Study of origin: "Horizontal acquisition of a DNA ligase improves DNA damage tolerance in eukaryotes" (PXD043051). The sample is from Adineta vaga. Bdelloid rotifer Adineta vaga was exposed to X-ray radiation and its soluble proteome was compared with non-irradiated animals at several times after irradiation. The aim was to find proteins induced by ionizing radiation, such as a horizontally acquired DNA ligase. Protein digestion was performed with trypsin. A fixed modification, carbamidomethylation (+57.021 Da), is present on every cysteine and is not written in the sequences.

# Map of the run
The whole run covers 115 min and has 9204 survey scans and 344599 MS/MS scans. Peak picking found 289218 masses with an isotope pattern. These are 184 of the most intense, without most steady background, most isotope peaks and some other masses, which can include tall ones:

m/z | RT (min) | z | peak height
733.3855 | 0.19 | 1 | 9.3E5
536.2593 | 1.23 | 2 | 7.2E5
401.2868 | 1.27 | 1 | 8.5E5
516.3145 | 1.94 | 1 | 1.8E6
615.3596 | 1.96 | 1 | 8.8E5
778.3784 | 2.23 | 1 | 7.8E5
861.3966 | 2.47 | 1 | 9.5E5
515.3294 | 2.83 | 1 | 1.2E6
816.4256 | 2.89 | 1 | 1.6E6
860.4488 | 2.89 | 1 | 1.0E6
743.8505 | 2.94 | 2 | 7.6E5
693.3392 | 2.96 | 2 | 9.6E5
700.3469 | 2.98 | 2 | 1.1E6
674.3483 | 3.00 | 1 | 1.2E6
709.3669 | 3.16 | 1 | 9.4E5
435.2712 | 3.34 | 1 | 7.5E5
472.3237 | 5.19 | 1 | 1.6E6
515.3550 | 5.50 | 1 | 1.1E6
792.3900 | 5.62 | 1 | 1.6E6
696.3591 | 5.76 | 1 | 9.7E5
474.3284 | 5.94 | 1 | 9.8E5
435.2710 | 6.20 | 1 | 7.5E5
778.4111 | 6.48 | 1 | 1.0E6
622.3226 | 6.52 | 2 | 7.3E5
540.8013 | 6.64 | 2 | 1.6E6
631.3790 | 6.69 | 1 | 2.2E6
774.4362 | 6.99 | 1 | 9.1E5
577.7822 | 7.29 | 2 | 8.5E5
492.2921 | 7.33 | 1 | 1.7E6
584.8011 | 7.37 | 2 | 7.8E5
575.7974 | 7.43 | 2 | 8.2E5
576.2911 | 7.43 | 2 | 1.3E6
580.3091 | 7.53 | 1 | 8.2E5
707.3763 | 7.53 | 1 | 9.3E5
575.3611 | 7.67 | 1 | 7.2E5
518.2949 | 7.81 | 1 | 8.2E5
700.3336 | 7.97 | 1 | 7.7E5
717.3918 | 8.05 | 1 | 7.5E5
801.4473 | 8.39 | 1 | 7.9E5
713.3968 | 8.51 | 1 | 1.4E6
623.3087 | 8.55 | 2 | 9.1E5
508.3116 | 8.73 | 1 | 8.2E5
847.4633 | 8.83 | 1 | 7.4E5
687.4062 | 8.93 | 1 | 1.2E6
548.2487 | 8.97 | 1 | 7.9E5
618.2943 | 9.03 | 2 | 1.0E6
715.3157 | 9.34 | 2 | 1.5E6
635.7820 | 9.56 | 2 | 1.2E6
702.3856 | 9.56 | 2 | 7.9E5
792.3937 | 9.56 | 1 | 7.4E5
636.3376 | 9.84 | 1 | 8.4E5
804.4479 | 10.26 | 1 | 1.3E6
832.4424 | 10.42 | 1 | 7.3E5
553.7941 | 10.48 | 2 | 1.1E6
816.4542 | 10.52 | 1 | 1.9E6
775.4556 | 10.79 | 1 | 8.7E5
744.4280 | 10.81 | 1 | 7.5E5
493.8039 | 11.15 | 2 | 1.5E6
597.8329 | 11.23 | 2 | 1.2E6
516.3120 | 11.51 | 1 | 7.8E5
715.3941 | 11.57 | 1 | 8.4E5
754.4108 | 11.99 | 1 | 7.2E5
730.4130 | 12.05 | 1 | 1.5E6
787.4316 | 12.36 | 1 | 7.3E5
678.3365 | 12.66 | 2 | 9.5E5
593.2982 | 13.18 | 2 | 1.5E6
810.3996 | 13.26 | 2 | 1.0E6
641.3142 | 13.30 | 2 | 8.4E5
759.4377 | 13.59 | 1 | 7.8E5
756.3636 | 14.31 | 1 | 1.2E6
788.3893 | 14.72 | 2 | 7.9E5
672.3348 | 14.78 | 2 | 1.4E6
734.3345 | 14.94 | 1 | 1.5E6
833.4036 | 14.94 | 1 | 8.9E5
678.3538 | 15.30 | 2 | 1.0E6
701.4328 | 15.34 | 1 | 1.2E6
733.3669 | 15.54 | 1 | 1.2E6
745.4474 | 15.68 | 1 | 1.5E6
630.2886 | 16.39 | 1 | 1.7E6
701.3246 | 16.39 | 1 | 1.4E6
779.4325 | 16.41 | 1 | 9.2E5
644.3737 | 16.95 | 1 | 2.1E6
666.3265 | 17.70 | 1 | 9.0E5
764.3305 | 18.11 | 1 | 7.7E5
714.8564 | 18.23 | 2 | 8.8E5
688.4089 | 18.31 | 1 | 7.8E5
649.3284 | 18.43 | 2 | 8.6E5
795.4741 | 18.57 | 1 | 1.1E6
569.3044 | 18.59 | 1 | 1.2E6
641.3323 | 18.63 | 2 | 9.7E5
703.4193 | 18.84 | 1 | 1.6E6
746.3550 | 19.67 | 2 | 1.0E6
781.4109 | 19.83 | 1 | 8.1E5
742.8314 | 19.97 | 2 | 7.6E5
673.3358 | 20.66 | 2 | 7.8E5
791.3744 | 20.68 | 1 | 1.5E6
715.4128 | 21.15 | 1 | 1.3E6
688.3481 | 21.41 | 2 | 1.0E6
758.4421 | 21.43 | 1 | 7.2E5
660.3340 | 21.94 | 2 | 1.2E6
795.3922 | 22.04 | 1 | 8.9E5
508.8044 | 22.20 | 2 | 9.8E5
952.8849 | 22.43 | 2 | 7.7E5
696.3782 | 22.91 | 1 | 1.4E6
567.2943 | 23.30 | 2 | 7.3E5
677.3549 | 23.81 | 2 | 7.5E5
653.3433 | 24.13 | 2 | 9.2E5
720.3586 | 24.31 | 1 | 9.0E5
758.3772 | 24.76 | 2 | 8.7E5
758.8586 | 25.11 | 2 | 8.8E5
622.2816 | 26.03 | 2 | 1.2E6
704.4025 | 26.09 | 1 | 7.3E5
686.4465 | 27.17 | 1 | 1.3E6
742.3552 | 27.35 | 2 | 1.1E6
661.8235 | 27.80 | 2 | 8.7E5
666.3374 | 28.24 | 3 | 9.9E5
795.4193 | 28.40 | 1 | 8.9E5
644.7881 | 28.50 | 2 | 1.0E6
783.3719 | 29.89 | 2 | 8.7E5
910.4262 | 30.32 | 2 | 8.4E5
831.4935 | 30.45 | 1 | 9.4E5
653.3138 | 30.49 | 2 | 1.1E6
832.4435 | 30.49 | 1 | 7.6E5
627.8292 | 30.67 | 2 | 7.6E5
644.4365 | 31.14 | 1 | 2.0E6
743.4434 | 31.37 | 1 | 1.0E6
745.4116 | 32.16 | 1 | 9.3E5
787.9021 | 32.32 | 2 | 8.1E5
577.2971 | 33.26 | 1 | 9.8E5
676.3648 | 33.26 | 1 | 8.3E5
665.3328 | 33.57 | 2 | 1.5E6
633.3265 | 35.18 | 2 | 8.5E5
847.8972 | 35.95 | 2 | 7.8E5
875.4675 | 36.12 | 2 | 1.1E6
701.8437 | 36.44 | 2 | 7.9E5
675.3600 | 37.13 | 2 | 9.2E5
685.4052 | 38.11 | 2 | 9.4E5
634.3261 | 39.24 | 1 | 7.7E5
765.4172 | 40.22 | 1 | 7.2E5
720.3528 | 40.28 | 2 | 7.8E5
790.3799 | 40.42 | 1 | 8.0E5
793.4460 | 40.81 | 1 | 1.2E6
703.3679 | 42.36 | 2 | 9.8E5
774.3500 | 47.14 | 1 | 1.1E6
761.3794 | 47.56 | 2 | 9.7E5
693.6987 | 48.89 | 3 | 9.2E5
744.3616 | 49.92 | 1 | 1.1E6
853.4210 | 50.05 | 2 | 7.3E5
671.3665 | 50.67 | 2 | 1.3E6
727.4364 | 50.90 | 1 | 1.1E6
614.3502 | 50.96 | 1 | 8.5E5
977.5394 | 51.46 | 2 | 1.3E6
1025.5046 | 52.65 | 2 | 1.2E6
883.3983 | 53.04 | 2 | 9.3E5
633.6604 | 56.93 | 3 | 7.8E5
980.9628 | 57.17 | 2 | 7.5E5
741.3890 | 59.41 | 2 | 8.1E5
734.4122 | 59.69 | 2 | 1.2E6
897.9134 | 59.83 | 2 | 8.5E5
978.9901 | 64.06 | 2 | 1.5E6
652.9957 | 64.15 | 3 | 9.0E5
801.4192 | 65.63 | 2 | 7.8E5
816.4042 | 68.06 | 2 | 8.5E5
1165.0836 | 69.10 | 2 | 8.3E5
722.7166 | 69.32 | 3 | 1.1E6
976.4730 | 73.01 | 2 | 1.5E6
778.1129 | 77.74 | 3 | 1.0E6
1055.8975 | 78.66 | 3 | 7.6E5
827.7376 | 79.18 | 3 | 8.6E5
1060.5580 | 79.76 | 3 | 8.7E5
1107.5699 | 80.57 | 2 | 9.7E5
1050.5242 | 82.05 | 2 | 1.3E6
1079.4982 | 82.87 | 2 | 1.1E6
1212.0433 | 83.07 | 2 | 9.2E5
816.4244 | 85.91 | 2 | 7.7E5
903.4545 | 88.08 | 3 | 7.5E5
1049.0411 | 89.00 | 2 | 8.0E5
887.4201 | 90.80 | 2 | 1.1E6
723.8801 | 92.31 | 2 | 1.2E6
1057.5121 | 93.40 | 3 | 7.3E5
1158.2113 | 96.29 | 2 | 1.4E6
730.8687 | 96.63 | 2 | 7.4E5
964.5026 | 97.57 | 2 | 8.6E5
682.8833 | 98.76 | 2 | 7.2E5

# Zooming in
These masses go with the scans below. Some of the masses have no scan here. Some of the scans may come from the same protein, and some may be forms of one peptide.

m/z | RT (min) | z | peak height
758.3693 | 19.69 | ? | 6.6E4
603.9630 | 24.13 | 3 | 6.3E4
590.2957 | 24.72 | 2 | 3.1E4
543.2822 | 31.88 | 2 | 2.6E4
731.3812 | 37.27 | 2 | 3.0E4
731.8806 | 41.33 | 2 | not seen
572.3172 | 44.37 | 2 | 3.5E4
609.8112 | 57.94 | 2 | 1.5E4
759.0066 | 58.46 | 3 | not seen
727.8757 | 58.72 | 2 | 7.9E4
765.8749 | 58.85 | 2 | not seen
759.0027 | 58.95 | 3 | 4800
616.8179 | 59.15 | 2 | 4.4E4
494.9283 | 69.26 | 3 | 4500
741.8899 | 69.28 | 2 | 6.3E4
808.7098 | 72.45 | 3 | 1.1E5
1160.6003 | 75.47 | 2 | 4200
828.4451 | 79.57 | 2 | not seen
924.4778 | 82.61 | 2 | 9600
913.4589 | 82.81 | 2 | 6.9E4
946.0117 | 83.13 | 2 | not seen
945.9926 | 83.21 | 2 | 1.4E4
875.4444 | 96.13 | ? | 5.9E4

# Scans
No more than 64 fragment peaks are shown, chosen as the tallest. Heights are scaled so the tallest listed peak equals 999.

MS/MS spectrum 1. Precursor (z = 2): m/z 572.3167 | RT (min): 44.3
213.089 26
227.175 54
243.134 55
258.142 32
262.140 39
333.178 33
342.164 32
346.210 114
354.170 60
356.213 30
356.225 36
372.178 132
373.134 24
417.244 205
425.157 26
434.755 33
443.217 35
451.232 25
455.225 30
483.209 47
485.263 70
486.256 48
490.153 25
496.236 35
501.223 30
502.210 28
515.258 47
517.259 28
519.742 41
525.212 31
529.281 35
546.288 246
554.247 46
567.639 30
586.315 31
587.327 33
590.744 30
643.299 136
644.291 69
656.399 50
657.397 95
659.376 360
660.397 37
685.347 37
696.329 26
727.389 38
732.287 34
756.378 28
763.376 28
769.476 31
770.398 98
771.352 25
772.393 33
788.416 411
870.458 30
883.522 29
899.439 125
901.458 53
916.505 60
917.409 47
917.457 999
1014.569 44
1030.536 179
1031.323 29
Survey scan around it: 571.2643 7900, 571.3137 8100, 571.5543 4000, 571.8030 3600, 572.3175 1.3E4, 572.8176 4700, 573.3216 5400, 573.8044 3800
Peptide call: LLEELEAAQK, 0.99
Protein: UBC core domain-containing protein (OXD698_LOCUS30374, A0A819PM24, Adineta steineri)
Assigned peaks: {"b2": 227.175, "int. LE": 243.134, "y2-17": 258.142, "y3": 346.210, "b3": 356.213, "int. LEE": 372.178, "y4": 417.244, "b4": 485.263, "int. EELE": 501.223, "y5": 546.288, "y6": 659.376, "b6": 727.389, "y7-18": 770.398, "y7": 788.416, "y8-18": 899.439, "y8": 917.457, "y9": 1030.536}

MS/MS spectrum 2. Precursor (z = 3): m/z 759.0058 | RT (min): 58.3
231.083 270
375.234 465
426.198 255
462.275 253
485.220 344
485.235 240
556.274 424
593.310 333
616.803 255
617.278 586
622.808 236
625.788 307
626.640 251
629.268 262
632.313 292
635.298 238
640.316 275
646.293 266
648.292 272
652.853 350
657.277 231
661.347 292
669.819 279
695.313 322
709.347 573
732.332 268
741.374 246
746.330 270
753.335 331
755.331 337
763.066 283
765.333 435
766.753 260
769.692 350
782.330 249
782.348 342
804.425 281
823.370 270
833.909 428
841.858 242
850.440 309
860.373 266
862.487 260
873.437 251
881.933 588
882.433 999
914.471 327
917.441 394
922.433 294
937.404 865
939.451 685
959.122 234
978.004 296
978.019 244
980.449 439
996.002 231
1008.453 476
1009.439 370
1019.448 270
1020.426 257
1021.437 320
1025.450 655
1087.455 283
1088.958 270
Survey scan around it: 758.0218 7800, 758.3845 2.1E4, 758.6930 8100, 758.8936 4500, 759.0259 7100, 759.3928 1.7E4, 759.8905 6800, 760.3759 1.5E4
Peptide call: GQHEGSVSWGLEANDDMSLSR, 0.90
Protein: UBC core domain-containing protein (OXD698_LOCUS30374, A0A819PM24, Adineta steineri)
Assigned peaks: {"y3": 375.234, "y4": 462.275, "y5": 593.310, "y11-17(2+)": 617.278, "y11(2+)": 625.788, "b13(2+)": 669.819, "b7": 695.313, "precursor-17(3+)": 753.335, "b8": 782.348, "y7": 823.370, "b16(2+)": 841.858, "y8": 937.404, "y9": 1008.453, "b10": 1025.450}

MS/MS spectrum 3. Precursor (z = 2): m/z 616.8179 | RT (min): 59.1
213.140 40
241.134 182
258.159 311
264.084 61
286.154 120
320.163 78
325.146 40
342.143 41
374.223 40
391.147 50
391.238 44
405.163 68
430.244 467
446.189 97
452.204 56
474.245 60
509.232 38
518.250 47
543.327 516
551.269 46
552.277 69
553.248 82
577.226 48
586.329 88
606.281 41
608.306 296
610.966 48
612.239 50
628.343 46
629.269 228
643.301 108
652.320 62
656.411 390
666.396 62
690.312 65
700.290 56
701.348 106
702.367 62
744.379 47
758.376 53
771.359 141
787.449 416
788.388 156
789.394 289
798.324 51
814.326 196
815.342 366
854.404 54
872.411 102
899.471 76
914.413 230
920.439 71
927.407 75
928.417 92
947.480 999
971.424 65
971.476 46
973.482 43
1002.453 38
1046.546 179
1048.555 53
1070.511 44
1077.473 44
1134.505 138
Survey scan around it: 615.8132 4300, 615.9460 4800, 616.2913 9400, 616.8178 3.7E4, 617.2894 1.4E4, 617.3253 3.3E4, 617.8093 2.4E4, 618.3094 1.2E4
Peptide call: WVCMIIGPTR, 0.99
Protein: a variant or close relative of UBC core domain-containing protein (OXD698_LOCUS30374, A0A819PM24, Adineta steineri)
Assigned peaks: {"a2": 258.159, "b2": 286.154, "int. VCM": 391.147, "int. CMI": 405.163, "y4": 430.244, "b3": 446.189, "y8(2+)": 474.245, "int. CMII": 518.250, "y5": 543.327, "b4": 577.226, "precursor-17(2+)": 608.306, "y6": 656.411, "b5": 690.312, "y7": 787.449, "y8": 947.480, "y9": 1046.546}

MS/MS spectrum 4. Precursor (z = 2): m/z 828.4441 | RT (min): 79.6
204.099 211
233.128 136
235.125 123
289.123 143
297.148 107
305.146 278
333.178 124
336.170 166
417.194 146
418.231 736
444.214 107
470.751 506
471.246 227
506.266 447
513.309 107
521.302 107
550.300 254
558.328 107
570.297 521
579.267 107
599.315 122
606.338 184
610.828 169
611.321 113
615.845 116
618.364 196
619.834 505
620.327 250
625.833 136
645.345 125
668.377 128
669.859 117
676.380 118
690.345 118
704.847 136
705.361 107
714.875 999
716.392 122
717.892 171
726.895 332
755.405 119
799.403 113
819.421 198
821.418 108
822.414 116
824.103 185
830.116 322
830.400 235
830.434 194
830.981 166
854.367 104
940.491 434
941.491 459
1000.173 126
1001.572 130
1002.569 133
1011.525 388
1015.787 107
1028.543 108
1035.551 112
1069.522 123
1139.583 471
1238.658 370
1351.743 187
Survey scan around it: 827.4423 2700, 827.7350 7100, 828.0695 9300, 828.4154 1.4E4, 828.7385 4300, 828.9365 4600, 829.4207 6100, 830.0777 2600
Peptide call: HPTTINYIAQVLTGQ, 0.99
Protein: a variant or close relative of Group XV phospholipase A2 (EDS130_LOCUS15580, A0A814HUN1, Adineta ricciae)
Assigned peaks: {"y2": 204.099, "y3": 305.146, "b3": 336.170, "y4": 418.231, "b8(2+)": 470.751, "b9(2+)": 506.266, "b5": 550.300, "b10(2+)": 570.297, "b11-18(2+)": 610.828, "b11-17(2+)": 611.321, "b11(2+)": 619.834, "y6": 645.345, "b12(2+)": 676.380, "int. PTTINY": 690.345, "y7": 716.392, "b13-18(2+)": 717.892, "b13(2+)": 726.895, "b14(2+)": 755.405, "precursor-18(2+)": 819.421, "b8": 940.491, "b8 M+1": 941.491, "b9": 1011.525, "b10": 1139.583, "b11": 1238.658, "b12": 1351.743}

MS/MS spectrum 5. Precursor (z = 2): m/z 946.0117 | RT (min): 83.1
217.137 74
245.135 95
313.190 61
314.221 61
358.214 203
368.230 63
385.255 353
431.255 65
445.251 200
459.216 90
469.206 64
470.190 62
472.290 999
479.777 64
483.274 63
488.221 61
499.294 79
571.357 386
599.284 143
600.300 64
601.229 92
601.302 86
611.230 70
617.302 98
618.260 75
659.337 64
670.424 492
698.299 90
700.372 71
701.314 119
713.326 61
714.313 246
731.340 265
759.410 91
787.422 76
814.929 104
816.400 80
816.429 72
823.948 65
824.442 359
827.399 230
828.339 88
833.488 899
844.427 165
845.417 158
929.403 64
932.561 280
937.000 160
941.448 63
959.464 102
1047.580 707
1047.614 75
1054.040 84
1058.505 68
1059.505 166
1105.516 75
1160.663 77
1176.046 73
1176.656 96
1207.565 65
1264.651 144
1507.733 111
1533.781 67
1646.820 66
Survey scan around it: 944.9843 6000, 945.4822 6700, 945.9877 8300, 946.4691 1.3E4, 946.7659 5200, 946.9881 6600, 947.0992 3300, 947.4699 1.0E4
Peptide call: LMISGDNIDVYVVSPIR, 0.99
Protein: Group XV phospholipase A2 (EDS130_LOCUS15580, A0A814HUN1, Adineta ricciae)
Assigned peaks: {"a2": 217.137, "b2": 245.135, "b3": 358.214, "y3-17": 368.230, "y3": 385.255, "b4": 445.251, "y4": 472.290, "y5": 571.357, "b6-18": 599.284, "b6": 617.302, "y6": 670.424, "b7-18": 713.326, "b7-17": 714.313, "b7": 731.340, "y15-18(2+)": 814.929, "a8": 816.429, "y15(2+)": 823.948, "b8-17": 827.399, "y7": 833.488, "b8": 844.427, "y8": 932.561, "precursor-18(2+)": 937.000, "b9-18": 941.448, "b9": 959.464, "y9": 1047.580, "b10": 1058.505, "y10": 1160.663, "y14": 1533.781}

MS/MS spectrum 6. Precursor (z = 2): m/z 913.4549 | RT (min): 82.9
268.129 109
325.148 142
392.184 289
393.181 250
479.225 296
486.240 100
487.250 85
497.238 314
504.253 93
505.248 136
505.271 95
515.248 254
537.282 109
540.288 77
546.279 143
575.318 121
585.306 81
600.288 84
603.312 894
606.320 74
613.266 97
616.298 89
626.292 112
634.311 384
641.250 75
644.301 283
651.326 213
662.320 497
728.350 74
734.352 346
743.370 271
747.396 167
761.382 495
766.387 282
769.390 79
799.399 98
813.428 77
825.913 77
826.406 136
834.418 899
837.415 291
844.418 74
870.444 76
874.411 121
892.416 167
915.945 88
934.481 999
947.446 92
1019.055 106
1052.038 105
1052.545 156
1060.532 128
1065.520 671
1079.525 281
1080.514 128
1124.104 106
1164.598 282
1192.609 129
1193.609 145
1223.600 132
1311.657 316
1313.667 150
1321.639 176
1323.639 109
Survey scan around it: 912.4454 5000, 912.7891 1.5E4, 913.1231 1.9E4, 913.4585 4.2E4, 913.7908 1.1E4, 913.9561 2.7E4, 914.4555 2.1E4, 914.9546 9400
Peptide call: SAPSTAFVMPSVNFWGK, 0.99
Protein: Group XV phospholipase A2 (EDS130_LOCUS15580, A0A814HUN1, Adineta ricciae)
Assigned peaks: {"b4-18": 325.148, "a6": 487.250, "b6-18": 497.238, "b6": 515.248, "y4": 537.282, "int. PSTAFV": 603.312, "b7-18": 644.301, "y5": 651.326, "b7": 662.320, "b8-18": 743.370, "b8": 761.382, "y15-17(2+)": 825.913, "y15(2+)": 834.418, "y7": 837.415, "b9-18": 874.411, "b9": 892.416, "y8": 934.481, "y9": 1065.520, "y10": 1164.598, "y11": 1311.657}

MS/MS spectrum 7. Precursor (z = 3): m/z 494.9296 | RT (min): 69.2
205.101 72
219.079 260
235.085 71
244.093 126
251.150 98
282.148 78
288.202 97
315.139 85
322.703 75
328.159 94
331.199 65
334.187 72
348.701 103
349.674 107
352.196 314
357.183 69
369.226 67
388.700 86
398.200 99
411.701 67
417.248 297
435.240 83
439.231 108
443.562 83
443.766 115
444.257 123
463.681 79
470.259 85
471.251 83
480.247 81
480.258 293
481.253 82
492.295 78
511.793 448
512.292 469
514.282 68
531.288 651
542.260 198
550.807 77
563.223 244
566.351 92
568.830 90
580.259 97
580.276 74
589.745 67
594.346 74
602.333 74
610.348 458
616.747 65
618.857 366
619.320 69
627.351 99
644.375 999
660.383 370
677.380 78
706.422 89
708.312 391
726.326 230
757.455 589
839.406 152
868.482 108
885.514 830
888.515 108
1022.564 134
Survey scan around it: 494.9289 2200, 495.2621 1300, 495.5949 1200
Peptide call: DMTIHQILNEIR, 0.99
Protein: UBC core domain-containing protein (OXD698_LOCUS30374, A0A819PM24, Adineta steineri)
Assigned peaks: {"a2": 219.079, "int. NE": 244.093, "int. IH": 251.150, "y2": 288.202, "int. TIH-18": 334.187, "int. TIH": 352.196, "y3": 417.248, "int. ILNE": 470.259, "int. TIHQ": 480.258, "int. IHQI": 492.295, "y8(2+)": 511.793, "y8(2+) M+1": 512.292, "y4": 531.288, "b5-18": 580.259, "y10-17(2+)": 610.348, "y10(2+)": 618.857, "y5-17": 627.351, "y5": 644.375, "b6-18": 708.312, "b6": 726.326, "y6": 757.455, "b7": 839.406, "y7-17": 868.482, "y7": 885.514, "y8": 1022.564}

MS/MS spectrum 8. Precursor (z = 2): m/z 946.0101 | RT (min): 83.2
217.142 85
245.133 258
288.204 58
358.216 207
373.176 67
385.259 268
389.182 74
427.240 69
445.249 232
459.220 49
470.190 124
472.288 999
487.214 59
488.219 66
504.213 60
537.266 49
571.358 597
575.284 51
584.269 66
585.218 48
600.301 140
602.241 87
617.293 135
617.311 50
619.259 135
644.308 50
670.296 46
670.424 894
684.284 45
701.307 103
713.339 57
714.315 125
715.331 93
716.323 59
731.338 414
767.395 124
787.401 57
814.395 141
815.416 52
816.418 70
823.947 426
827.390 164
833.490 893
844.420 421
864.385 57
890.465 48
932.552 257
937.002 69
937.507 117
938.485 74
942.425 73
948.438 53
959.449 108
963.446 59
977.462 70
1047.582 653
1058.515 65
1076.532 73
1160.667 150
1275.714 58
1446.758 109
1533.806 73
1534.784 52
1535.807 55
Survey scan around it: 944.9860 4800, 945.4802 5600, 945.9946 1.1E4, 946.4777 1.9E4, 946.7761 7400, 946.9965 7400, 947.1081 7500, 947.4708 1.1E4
The same precursor as scan 5 and at about the same time. Recurring here: scan 5's y5, y6, y7, y8, y9, y10, y14 and y15(2+).
Peptide call: LMISGDNIDVYVVSPIR, 0.99
Protein: Group XV phospholipase A2 (EDS130_LOCUS15580, A0A814HUN1, Adineta ricciae)
Assigned peaks: {"b2": 245.133, "y2": 288.204, "b3": 358.216, "y3": 385.259, "int. MISG": 389.182, "b4-18": 427.240, "b4": 445.249, "y4": 472.288, "y5": 571.358, "b6": 617.293, "y6": 670.424, "b7-18": 713.339, "b7-17": 714.315, "b7": 731.338, "y14(2+)": 767.395, "y15-17(2+)": 815.416, "y15(2+)": 823.947, "b8-17": 827.390, "y7": 833.490, "b8": 844.420, "y8": 932.552, "precursor-18(2+)": 937.002, "precursor-17(2+)": 937.507, "b9-17": 942.425, "b9": 959.449, "y9": 1047.582, "b10": 1058.515, "y10": 1160.667, "y13": 1446.758, "y14": 1533.806}

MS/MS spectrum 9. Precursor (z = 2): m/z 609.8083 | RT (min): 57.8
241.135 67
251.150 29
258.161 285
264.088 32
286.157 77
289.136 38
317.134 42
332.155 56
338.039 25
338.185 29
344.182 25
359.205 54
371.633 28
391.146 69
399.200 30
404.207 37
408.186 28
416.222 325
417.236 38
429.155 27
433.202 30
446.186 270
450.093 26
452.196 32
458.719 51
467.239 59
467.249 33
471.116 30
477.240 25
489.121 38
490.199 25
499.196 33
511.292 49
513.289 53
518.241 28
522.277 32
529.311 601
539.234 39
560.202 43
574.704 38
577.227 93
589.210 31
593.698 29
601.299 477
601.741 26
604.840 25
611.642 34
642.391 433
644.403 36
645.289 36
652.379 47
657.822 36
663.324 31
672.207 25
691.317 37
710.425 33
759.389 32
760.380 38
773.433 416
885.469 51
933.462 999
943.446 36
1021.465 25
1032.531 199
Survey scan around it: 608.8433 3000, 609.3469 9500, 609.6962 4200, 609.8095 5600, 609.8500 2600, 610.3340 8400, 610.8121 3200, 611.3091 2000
Peptide call: WVCMIIGPSR, 0.99
Protein: UBC core domain-containing protein (OXD698_LOCUS30374, A0A819PM24, Adineta steineri)
Assigned peaks: {"a2": 258.161, "b2": 286.157, "y3": 359.205, "int. VCM": 391.146, "y4-17": 399.200, "y4": 416.222, "b3": 446.186, "y8-17(2+)": 458.719, "y8(2+)": 467.239, "y5-18": 511.292, "y5": 529.311, "b4": 577.227, "precursor-17(2+)": 601.299, "y6": 642.391, "y7": 773.433, "y8": 933.462, "y9": 1032.531}

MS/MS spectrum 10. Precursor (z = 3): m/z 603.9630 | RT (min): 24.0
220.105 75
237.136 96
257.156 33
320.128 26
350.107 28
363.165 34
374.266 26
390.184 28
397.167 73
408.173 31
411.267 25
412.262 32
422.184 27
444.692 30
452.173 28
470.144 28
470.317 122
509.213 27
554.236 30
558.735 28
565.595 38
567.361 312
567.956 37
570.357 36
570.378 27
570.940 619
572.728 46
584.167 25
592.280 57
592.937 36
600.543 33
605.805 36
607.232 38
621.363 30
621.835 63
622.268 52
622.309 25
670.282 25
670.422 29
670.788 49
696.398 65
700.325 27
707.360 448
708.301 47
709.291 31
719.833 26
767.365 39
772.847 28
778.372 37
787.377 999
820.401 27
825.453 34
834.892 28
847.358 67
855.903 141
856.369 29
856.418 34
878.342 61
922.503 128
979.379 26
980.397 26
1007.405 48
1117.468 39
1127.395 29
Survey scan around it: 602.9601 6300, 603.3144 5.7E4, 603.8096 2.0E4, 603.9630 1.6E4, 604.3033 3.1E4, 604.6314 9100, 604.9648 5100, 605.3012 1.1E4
Peptide call: VHCGDRYPEEPPVVR, 0.99
Protein: UBC core domain-containing protein (OXD698_LOCUS30374, A0A819PM24, Adineta steineri)
Assigned peaks: {"b2": 237.136, "y2-17": 257.156, "b6(2+)": 363.165, "b3": 397.167, "b7(2+)": 444.692, "int. HCGD": 470.144, "y4": 470.317, "y5": 567.361, "y14(3+)": 570.940, "b10(2+)": 622.268, "b11(2+)": 670.788, "y6": 696.398, "y12(2+)": 707.360, "b6-17": 708.301, "y13-18(2+)": 778.372, "y13(2+)": 787.377, "y7": 825.453, "y14(2+)": 855.903, "y8": 922.503}

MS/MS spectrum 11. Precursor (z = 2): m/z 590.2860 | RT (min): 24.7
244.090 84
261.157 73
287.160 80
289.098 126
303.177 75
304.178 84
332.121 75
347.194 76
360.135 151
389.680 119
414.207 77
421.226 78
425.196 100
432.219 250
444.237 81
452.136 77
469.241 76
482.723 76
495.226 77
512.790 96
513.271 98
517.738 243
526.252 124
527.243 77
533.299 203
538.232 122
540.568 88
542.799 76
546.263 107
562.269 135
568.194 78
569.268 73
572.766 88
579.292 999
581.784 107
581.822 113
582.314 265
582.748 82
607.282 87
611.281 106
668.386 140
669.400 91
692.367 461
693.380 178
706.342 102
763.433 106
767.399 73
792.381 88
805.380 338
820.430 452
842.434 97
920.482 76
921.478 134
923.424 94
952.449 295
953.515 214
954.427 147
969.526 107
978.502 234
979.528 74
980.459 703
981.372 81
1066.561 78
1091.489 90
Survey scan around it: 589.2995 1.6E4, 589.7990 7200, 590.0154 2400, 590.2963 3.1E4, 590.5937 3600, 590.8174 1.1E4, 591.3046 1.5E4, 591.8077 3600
Peptide call: AQCQLFEQR, 0.95
Protein: NAD(P)(+)--arginine ADP-ribosyltransferase (EDS130_LOCUS11065, A0A814BIK1, Adineta ricciae)
Assigned peaks: {"y2": 303.177, "b3": 360.135, "y3-18": 414.207, "y3": 432.219, "y4": 579.292, "y5": 692.367, "y6": 820.430, "y7": 980.459, "y8-17": 1091.489}

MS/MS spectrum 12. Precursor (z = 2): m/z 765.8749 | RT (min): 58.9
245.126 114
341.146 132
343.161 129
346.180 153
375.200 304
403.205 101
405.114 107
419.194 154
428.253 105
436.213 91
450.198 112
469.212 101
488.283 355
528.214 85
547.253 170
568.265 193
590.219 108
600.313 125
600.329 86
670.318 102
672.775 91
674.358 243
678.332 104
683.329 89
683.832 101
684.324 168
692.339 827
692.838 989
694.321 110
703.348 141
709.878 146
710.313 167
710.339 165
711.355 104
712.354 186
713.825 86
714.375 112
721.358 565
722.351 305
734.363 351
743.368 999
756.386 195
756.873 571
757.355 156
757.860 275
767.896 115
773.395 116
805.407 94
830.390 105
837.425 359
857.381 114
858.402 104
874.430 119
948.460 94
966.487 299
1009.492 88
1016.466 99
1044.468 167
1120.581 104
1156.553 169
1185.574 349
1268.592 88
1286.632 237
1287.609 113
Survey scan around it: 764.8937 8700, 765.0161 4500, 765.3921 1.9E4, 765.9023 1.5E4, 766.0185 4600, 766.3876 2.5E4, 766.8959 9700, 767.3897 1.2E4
Peptide call: FPTGYQYWLNNK, 0.99
Protein: Group XV phospholipase A2 (EDS130_LOCUS15580, A0A814HUN1, Adineta ricciae)
Assigned peaks: {"b2": 245.126, "b3": 346.180, "y3": 375.200, "b4": 403.205, "int. PTGY": 419.194, "int. TGYQ": 450.198, "y4": 488.283, "int. PTGYQ": 547.253, "y5": 674.358, "y11-18(2+)": 683.329, "y11-17(2+)": 683.832, "y11(2+)": 692.339, "y11(2+) M+1": 692.838, "b6": 694.321, "int. PTGYQY": 710.313, "precursor-18(2+)": 756.873, "precursor-17(2+)": 757.355, "precursor-17(2+) M+1": 757.860, "y6": 837.425, "b7": 857.381, "y7-17": 948.460, "b9": 1156.553, "y9": 1185.574, "y10-18": 1268.592, "y10": 1286.632}

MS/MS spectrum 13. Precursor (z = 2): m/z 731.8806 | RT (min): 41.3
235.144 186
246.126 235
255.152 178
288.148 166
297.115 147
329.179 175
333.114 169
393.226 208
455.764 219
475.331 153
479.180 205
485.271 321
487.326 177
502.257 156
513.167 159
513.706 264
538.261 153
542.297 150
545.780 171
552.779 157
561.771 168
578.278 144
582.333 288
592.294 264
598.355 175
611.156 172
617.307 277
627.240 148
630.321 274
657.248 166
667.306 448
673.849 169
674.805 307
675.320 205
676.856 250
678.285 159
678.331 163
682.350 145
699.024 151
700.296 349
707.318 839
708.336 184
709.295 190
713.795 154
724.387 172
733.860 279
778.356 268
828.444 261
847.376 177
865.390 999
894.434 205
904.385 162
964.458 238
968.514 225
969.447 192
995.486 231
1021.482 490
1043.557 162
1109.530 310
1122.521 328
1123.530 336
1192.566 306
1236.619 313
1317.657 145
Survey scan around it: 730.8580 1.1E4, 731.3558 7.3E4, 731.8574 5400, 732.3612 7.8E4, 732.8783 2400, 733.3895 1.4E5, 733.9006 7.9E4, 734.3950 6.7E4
Peptide call: INLTGVSAN[Deamidated]GSVDSK, 0.98
Protein: UBC core domain-containing protein (OXD698_LOCUS30374, A0A819PM24, Adineta steineri)
Assigned peaks: {"int. NLT": 329.179, "y12(2+)": 561.771, "y6": 592.294, "b6": 598.355, "y14(2+)": 675.320, "y7": 707.318, "y8": 778.356, "y9-18": 847.376, "y9": 865.390, "y10": 964.458, "y11": 1021.482, "y12": 1122.521, "y12 M+1": 1123.530}

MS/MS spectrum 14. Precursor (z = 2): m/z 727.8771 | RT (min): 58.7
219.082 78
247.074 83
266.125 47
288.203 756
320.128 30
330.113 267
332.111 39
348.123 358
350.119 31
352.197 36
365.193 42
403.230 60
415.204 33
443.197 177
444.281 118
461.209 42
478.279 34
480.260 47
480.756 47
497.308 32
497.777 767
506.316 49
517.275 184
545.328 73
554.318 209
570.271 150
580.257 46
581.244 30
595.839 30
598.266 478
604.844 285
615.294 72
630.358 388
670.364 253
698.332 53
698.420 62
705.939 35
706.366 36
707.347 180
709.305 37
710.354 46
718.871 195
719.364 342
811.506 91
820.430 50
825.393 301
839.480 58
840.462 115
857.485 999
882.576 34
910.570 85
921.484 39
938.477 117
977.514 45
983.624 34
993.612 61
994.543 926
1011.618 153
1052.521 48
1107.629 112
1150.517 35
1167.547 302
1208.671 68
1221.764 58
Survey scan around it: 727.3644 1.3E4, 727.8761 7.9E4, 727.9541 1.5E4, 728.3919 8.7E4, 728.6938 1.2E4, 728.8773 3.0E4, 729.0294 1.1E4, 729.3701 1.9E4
Peptide call: DMTIHQVLNDIR, 0.99
Protein: a variant or close relative of UBC core domain-containing protein (OXD698_LOCUS30374, A0A819PM24, Adineta steineri)
Assigned peaks: {"a2": 219.082, "b2": 247.074, "int. HQ": 266.125, "y2": 288.203, "a3": 320.128, "b3-18": 330.113, "b3": 348.123, "int. TIH": 352.197, "int. HQV": 365.193, "y3": 403.230, "b4-18": 443.197, "b4": 461.209, "int. IHQV": 478.279, "int. TIHQ": 480.260, "y8(2+)": 497.777, "y4": 517.275, "y9(2+)": 554.318, "a5": 570.271, "b5-18": 580.257, "y10-18(2+)": 595.839, "b5": 598.266, "y10(2+)": 604.844, "y5": 630.358, "y11(2+)": 670.364, "b6-17": 709.305, "precursor-18(2+)": 718.871, "precursor-17(2+)": 719.364, "b7": 825.393, "y7-18": 839.480, "y7-17": 840.462, "y7": 857.485, "b8": 938.477, "y8-17": 977.514, "y8": 994.543, "b9": 1052.521, "y9": 1107.629, "b10-17": 1150.517, "b10": 1167.547, "y10": 1208.671}
Likely co-fragmented peptide: IRVESLLVTPISK (2+, m/z 727.95): y4 444.281, y5 545.328, b6 698.420, b7 811.506, b8 910.570, b9 1011.618, b11 1221.764

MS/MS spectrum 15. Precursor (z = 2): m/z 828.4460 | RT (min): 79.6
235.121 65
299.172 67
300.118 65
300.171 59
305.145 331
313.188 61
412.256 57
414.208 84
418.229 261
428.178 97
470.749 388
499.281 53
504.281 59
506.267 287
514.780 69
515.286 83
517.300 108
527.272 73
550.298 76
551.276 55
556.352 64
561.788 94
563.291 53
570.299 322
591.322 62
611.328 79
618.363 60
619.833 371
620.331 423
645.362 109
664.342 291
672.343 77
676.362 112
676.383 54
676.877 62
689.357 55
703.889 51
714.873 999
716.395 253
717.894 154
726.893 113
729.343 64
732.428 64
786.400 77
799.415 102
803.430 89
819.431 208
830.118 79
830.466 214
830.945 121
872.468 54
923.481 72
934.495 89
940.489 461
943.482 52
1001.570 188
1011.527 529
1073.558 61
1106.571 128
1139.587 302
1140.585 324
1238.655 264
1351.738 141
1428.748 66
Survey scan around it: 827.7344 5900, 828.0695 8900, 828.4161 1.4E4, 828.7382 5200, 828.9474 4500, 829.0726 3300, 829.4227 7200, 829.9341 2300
The same precursor as scan 4 and at about the same time. Shared peaks include scan 4's b10(2+), b11, b11(2+), b12, b13(2+), y3, y4 and y7.
Peptide call: HPTTINYIAQVLTGQ, 0.99
Protein: a variant or close relative of Group XV phospholipase A2 (EDS130_LOCUS15580, A0A814HUN1, Adineta ricciae)
Assigned peaks: {"b2": 235.121, "int. AQV": 299.172, "y3": 305.145, "int. IAQ": 313.188, "int. IAQV": 412.256, "b7(2+)": 414.208, "y4": 418.229, "b8(2+)": 470.749, "y5-18": 499.281, "int. INYI": 504.281, "b9(2+)": 506.267, "y5": 517.300, "b5": 550.298, "b10-17(2+)": 561.788, "b10(2+)": 570.299, "b11(2+)": 619.833, "b11(2+) M+1": 620.331, "y6": 645.362, "b6": 664.342, "y7": 716.395, "b13-18(2+)": 717.894, "b13(2+)": 726.893, "precursor-18(2+)": 819.431, "b8": 940.489, "b9": 1011.527, "y10": 1106.571, "b10": 1139.587, "b10 M+1": 1140.585, "b11": 1238.655, "b12": 1351.738}

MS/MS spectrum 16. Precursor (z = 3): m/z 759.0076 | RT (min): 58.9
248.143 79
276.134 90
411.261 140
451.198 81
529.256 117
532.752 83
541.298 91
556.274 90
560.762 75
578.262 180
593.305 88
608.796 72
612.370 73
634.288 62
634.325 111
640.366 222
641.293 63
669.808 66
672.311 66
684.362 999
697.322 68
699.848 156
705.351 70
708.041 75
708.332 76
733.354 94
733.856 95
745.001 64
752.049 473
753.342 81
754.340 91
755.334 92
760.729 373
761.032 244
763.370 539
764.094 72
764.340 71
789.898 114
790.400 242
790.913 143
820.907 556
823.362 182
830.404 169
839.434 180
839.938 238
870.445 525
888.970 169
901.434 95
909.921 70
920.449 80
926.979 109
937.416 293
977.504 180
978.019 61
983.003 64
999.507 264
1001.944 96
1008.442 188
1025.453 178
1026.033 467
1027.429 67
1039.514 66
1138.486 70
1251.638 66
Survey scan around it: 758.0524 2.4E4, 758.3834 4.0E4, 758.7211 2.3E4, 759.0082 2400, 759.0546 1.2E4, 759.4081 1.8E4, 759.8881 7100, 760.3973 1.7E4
Same precursor as scan 2. The peaks in common include that scan's b10, b13(2+), y5, y7, y8 and y9.
Peptide call: GQHEGSVSWGLEANDDMSLSR, 0.90
Protein: UBC core domain-containing protein (OXD698_LOCUS30374, A0A819PM24, Adineta steineri)
Assigned peaks: {"b11-18(2+)": 560.762, "y5": 593.305, "b12(2+)": 634.288, "b13(2+)": 669.808, "y6": 708.332, "precursor-17(3+)": 753.342, "b8-18": 764.340, "y7": 823.362, "y8": 937.416, "y9": 1008.442, "b10": 1025.453}

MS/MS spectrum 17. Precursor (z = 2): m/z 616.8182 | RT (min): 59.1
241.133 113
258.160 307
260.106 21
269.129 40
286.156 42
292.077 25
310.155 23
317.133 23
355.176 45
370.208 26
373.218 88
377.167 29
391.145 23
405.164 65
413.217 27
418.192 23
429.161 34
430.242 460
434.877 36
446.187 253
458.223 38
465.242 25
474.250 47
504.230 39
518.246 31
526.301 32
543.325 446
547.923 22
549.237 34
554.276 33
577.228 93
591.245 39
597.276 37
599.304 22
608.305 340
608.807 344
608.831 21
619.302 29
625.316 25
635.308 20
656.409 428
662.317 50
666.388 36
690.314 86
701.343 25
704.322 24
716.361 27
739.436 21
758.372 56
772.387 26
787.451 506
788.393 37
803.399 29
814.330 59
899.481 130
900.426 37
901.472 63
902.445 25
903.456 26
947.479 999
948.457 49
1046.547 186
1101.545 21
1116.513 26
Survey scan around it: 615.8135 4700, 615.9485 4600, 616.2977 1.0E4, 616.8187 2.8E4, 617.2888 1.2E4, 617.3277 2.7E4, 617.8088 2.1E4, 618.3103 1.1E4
Same precursor as scan 3 and at about the same time. Recurring here: that scan's b5, y4, y5, y6, y7, y8, y8(2+) and y9.
Peptide call: WVCMIIGPTR, 0.99
Protein: a variant or close relative of UBC core domain-containing protein (OXD698_LOCUS30374, A0A819PM24, Adineta steineri)
Assigned peaks: {"a2": 258.160, "int. VC": 260.106, "b2": 286.156, "int. CM": 292.077, "y3": 373.218, "int. VCM": 391.145, "int. CMI": 405.164, "y4-17": 413.217, "a3": 418.192, "y4": 430.242, "b3": 446.187, "y8-18(2+)": 465.242, "y8(2+)": 474.250, "int. VCMI": 504.230, "int. CMII": 518.246, "y5-17": 526.301, "y5": 543.325, "a4": 549.237, "b4": 577.228, "precursor-17(2+)": 608.305, "precursor-17(2+) M+1": 608.807, "y6": 656.409, "a5": 662.317, "b5": 690.314, "y7": 787.451, "b6": 803.399, "y8": 947.479, "y9": 1046.547}

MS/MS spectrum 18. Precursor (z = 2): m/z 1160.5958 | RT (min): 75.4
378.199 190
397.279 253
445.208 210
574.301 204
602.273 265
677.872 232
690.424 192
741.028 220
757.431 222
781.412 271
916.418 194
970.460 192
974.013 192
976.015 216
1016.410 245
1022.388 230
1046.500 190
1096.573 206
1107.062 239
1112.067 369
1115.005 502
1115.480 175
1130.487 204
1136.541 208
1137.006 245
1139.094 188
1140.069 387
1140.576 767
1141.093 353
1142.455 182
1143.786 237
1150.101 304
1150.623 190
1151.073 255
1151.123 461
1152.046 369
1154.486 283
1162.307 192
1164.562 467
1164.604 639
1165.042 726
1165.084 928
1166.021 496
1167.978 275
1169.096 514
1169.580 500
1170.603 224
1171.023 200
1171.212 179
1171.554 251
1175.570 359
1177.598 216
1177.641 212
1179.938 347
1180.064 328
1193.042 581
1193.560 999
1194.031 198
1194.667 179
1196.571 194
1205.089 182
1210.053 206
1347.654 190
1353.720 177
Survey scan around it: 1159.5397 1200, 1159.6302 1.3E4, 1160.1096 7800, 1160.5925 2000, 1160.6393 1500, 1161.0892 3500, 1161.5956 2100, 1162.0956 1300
Peptide call: unidentified

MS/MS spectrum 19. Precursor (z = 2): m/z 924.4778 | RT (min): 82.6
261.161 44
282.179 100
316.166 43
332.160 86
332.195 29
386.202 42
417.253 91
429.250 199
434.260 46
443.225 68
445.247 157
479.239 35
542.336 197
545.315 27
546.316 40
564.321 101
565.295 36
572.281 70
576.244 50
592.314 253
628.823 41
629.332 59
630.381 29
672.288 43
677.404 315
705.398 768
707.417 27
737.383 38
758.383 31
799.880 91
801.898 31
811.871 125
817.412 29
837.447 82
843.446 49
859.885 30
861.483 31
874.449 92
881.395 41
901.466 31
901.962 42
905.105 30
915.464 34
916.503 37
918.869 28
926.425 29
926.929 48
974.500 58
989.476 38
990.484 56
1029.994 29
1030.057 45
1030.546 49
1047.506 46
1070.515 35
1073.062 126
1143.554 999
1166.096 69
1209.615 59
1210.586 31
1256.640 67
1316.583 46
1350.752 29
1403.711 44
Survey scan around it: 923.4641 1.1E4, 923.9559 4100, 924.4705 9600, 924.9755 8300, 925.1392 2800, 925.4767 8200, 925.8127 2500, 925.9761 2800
Peptide call: YPAIFIPGDGGSQIWAR, 0.90
Protein: Group XV phospholipase A2 (EDS130_LOCUS15580, A0A814HUN1, Adineta ricciae)
Assigned peaks: {"int. IF": 261.161, "int. PAI": 282.179, "b3": 332.160, "int. AIF": 332.195, "int. GSQI": 386.202, "a4": 417.253, "int. PAIF": 429.250, "b4": 445.247, "int. PAIFI": 542.336, "y4": 545.315, "a5": 564.321, "y11(2+)": 572.281, "b5": 592.314, "y12(2+)": 628.823, "a6": 677.404, "b6": 705.398, "y8": 874.449, "precursor-18(2+)": 915.464, "b9": 974.500, "y9": 989.476, "y11": 1143.554, "y12": 1256.640, "y13": 1403.711}

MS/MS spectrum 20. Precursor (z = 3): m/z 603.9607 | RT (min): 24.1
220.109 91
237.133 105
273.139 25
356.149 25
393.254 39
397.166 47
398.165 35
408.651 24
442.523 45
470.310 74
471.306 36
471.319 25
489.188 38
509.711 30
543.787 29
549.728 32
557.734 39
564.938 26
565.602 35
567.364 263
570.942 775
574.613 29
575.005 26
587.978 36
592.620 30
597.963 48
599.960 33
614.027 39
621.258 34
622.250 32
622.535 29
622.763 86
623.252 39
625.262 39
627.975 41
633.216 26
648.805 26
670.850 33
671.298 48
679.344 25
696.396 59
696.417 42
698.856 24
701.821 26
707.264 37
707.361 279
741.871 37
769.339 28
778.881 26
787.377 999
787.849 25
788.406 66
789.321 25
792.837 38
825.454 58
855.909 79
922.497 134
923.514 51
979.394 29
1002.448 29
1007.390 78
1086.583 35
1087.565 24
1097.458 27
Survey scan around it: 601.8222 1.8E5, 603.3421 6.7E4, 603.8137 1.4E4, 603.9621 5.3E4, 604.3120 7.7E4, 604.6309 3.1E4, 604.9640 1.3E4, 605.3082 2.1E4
The same precursor as scan 10 and at about the same time. Recurring here: scan 10's y5, y6, y7, y8, y12(2+), y13(2+), y14(2+) and y14(3+).
Peptide call: VHCGDRYPEEPPVVR, 0.99
Protein: UBC core domain-containing protein (OXD698_LOCUS30374, A0A819PM24, Adineta steineri)
Assigned peaks: {"b2": 237.133, "b3": 397.166, "y4": 470.310, "int. CGDR": 489.188, "b9(2+)": 557.734, "y5": 567.364, "y14(3+)": 570.942, "precursor-18(3+)": 597.963, "b10(2+)": 622.250, "y6": 696.396, "y12-17(2+)": 698.856, "y12(2+)": 707.361, "y13(2+)": 787.377, "y7": 825.454, "y14(2+)": 855.909, "y8": 922.497, "b9-17": 1097.458}

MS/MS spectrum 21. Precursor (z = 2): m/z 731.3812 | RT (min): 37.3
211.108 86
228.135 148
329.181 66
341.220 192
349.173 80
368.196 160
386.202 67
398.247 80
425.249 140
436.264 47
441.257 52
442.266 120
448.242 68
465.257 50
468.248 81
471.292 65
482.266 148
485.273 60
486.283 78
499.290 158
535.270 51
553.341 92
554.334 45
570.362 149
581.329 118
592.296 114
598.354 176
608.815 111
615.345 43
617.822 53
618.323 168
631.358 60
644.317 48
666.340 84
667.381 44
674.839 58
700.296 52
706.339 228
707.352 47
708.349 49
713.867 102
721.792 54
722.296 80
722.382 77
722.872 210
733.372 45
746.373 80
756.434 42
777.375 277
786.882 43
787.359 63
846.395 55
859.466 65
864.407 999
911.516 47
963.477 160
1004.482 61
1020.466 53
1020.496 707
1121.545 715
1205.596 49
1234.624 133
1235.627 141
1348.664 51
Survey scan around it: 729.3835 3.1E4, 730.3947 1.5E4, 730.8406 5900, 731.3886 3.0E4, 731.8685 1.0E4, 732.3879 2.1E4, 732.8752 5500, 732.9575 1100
Compared with scan 13, the neutral mass is about 1.00 Da lighter. Recurring here: that scan's b6 and y6. Shifted by that mass: scan 13's y8 to 777.375, y9 to 864.407, y10 to 963.477, y11 to 1020.496, y12 to 1121.545.
Peptide call: INLTGVSANGSVDSK, 0.99
Protein: UBC core domain-containing protein (OXD698_LOCUS30374, A0A819PM24, Adineta steineri)
Assigned peaks: {"b2-17": 211.108, "b2": 228.135, "int. NLT": 329.181, "b3": 341.220, "y3": 349.173, "int. NLTG": 386.202, "b4": 442.266, "y4": 448.242, "a5": 471.292, "b5-17": 482.266, "b5": 499.290, "y5": 535.270, "a6": 570.362, "b6-17": 581.329, "y6": 592.296, "b6": 598.354, "y13-18(2+)": 608.815, "y13(2+)": 617.822, "b7-18": 667.381, "y14(2+)": 674.839, "y7": 706.339, "precursor-18(2+)": 722.382, "precursor-17(2+)": 722.872, "b8": 756.434, "y8": 777.375, "y9-18": 846.395, "y9": 864.407, "y10": 963.477, "y11": 1020.496, "y12": 1121.545, "y13": 1234.624, "y13 M+1": 1235.627, "y14": 1348.664}

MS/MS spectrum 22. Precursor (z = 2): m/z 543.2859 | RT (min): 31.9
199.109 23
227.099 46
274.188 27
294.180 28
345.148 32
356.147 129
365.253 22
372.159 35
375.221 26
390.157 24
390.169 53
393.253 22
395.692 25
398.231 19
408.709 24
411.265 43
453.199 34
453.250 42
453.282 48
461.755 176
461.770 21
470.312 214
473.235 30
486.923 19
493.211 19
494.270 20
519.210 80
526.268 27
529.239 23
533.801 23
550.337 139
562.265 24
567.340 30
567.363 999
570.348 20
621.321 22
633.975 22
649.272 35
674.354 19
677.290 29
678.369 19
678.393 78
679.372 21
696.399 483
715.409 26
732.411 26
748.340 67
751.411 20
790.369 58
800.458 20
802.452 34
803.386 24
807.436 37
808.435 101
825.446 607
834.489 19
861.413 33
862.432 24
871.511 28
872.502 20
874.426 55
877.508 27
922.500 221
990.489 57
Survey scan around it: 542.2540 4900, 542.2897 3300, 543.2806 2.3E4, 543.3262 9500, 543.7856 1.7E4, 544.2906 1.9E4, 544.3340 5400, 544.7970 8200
Compared with scan 20, this peptide measures about 724.30 Da lighter. Shared peaks include scan 20's y4, y5, y6, y7 and y8.
Peptide call: YPEEPPVVR, 0.99
Protein: UBC core domain-containing protein (OXD698_LOCUS30374, A0A819PM24, Adineta steineri)
Assigned peaks: {"y2": 274.188, "int. PPV": 294.180, "int. PEE": 356.147, "b3-18": 372.159, "b3": 390.169, "int. PPVV": 393.253, "int. PEEP": 453.199, "y4-17": 453.282, "y8(2+)": 461.755, "y4": 470.312, "b4": 519.210, "y5-17": 550.337, "y5": 567.363, "y6-18": 678.393, "y6-17": 679.372, "y6": 696.399, "y7-18": 807.436, "y7": 825.446, "y8": 922.500}

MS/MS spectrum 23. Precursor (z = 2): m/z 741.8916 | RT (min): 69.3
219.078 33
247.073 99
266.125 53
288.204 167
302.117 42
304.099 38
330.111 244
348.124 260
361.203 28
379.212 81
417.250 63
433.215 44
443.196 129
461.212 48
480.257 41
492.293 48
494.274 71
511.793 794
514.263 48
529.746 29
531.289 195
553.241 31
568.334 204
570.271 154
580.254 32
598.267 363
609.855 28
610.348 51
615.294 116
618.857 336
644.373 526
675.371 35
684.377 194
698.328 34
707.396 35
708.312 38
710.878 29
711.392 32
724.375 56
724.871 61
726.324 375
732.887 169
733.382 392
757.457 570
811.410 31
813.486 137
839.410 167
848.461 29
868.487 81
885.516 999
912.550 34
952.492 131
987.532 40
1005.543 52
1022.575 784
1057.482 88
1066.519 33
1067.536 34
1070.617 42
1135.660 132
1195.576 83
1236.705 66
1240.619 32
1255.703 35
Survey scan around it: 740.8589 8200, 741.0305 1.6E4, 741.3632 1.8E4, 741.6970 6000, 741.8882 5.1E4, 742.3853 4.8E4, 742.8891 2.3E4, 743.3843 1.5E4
The same neutral mass as scan 7, in a different charge state and at about the same time. Recurring here: that scan's y3, y4, y5, y6, y7, y8, y8(2+) and y10(2+).
Peptide call: DMTIHQILNEIR, 0.99
Protein: UBC core domain-containing protein (OXD698_LOCUS30374, A0A819PM24, Adineta steineri)
Assigned peaks: {"a2": 219.078, "b2": 247.073, "int. HQ": 266.125, "y2": 288.204, "b3-18": 330.111, "b3": 348.124, "int. IHQ": 379.212, "y3": 417.250, "a4": 433.215, "b4-18": 443.196, "b4": 461.212, "int. TIHQ": 480.257, "int. IHQI": 492.293, "y8(2+)": 511.793, "y4-17": 514.263, "y4": 531.289, "y9(2+)": 568.334, "a5": 570.271, "b5-18": 580.254, "b5": 598.267, "y10-18(2+)": 609.855, "y10-17(2+)": 610.348, "y10(2+)": 618.857, "y5": 644.373, "y11-18(2+)": 675.371, "y11(2+)": 684.377, "a6": 698.328, "b6-18": 708.312, "b6": 726.324, "precursor-18(2+)": 732.887, "precursor-17(2+)": 733.382, "y6": 757.457, "a7": 811.410, "b7": 839.410, "y7-17": 868.487, "y7": 885.516, "b8": 952.492, "y8-17": 1005.543, "y8": 1022.575, "y9": 1135.660, "b10": 1195.576, "y10": 1236.705}

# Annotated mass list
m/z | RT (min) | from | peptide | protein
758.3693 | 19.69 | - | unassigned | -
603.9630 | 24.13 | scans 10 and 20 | VHCGDRYPEEPPVVR | UBC core domain-containing protein (A0A819PM24)
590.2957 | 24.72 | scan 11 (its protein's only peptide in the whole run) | AQCQLFEQR | NAD(P)(+)--arginine ADP-ribosyltransferase (A0A814BIK1) (rests on one peptide)
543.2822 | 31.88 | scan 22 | YPEEPPVVR | UBC core domain-containing protein (A0A819PM24)
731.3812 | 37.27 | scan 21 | INLTGVSANGSVDSK | UBC core domain-containing protein (A0A819PM24)
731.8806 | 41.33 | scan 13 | INLTGVSAN[Deamidated]GSVDSK | UBC core domain-containing protein (A0A819PM24)
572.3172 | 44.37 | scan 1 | LLEELEAAQK | UBC core domain-containing protein (A0A819PM24)
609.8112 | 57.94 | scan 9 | WVCMIIGPSR | UBC core domain-containing protein (A0A819PM24)
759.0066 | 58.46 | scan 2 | GQHEGSVSWGLEANDDMSLSR | UBC core domain-containing protein (A0A819PM24)
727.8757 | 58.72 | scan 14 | DMTIHQVLNDIR | a variant or close relative of UBC core domain-containing protein (A0A819PM24)
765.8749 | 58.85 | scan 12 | FPTGYQYWLNNK | Group XV phospholipase A2 (A0A814HUN1)
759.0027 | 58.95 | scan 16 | GQHEGSVSWGLEANDDMSLSR | UBC core domain-containing protein (A0A819PM24)
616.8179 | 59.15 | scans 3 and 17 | WVCMIIGPTR | a variant or close relative of UBC core domain-containing protein (A0A819PM24)
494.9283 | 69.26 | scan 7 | DMTIHQILNEIR | UBC core domain-containing protein (A0A819PM24)
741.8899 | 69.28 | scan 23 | DMTIHQILNEIR | UBC core domain-containing protein (A0A819PM24)
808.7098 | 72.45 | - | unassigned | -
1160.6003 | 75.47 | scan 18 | unassigned | -
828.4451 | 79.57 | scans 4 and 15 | HPTTINYIAQVLTGQ | a variant or close relative of Group XV phospholipase A2 (A0A814HUN1)
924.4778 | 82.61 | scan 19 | YPAIFIPGDGGSQIWAR | Group XV phospholipase A2 (A0A814HUN1)
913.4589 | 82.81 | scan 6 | SAPSTAFVMPSVNFWGK | Group XV phospholipase A2 (A0A814HUN1)
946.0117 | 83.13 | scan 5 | LMISGDNIDVYVVSPIR | Group XV phospholipase A2 (A0A814HUN1)
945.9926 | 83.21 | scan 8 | LMISGDNIDVYVVSPIR | Group XV phospholipase A2 (A0A814HUN1)
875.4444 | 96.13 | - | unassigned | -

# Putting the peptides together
- Scans 1, 2, 3, 7, 9, 10, 13, 14, 16, 17, 20, 21, 22 and 23: 9 peptides of UBC core domain-containing protein (OXD698_LOCUS30374, A0A819PM24, Adineta steineri) or of its close relatives.
- Scans 4, 5, 6, 8, 12, 15 and 19: 5 peptides of Group XV phospholipase A2 (EDS130_LOCUS15580, A0A814HUN1, Adineta ricciae) or of its close relatives.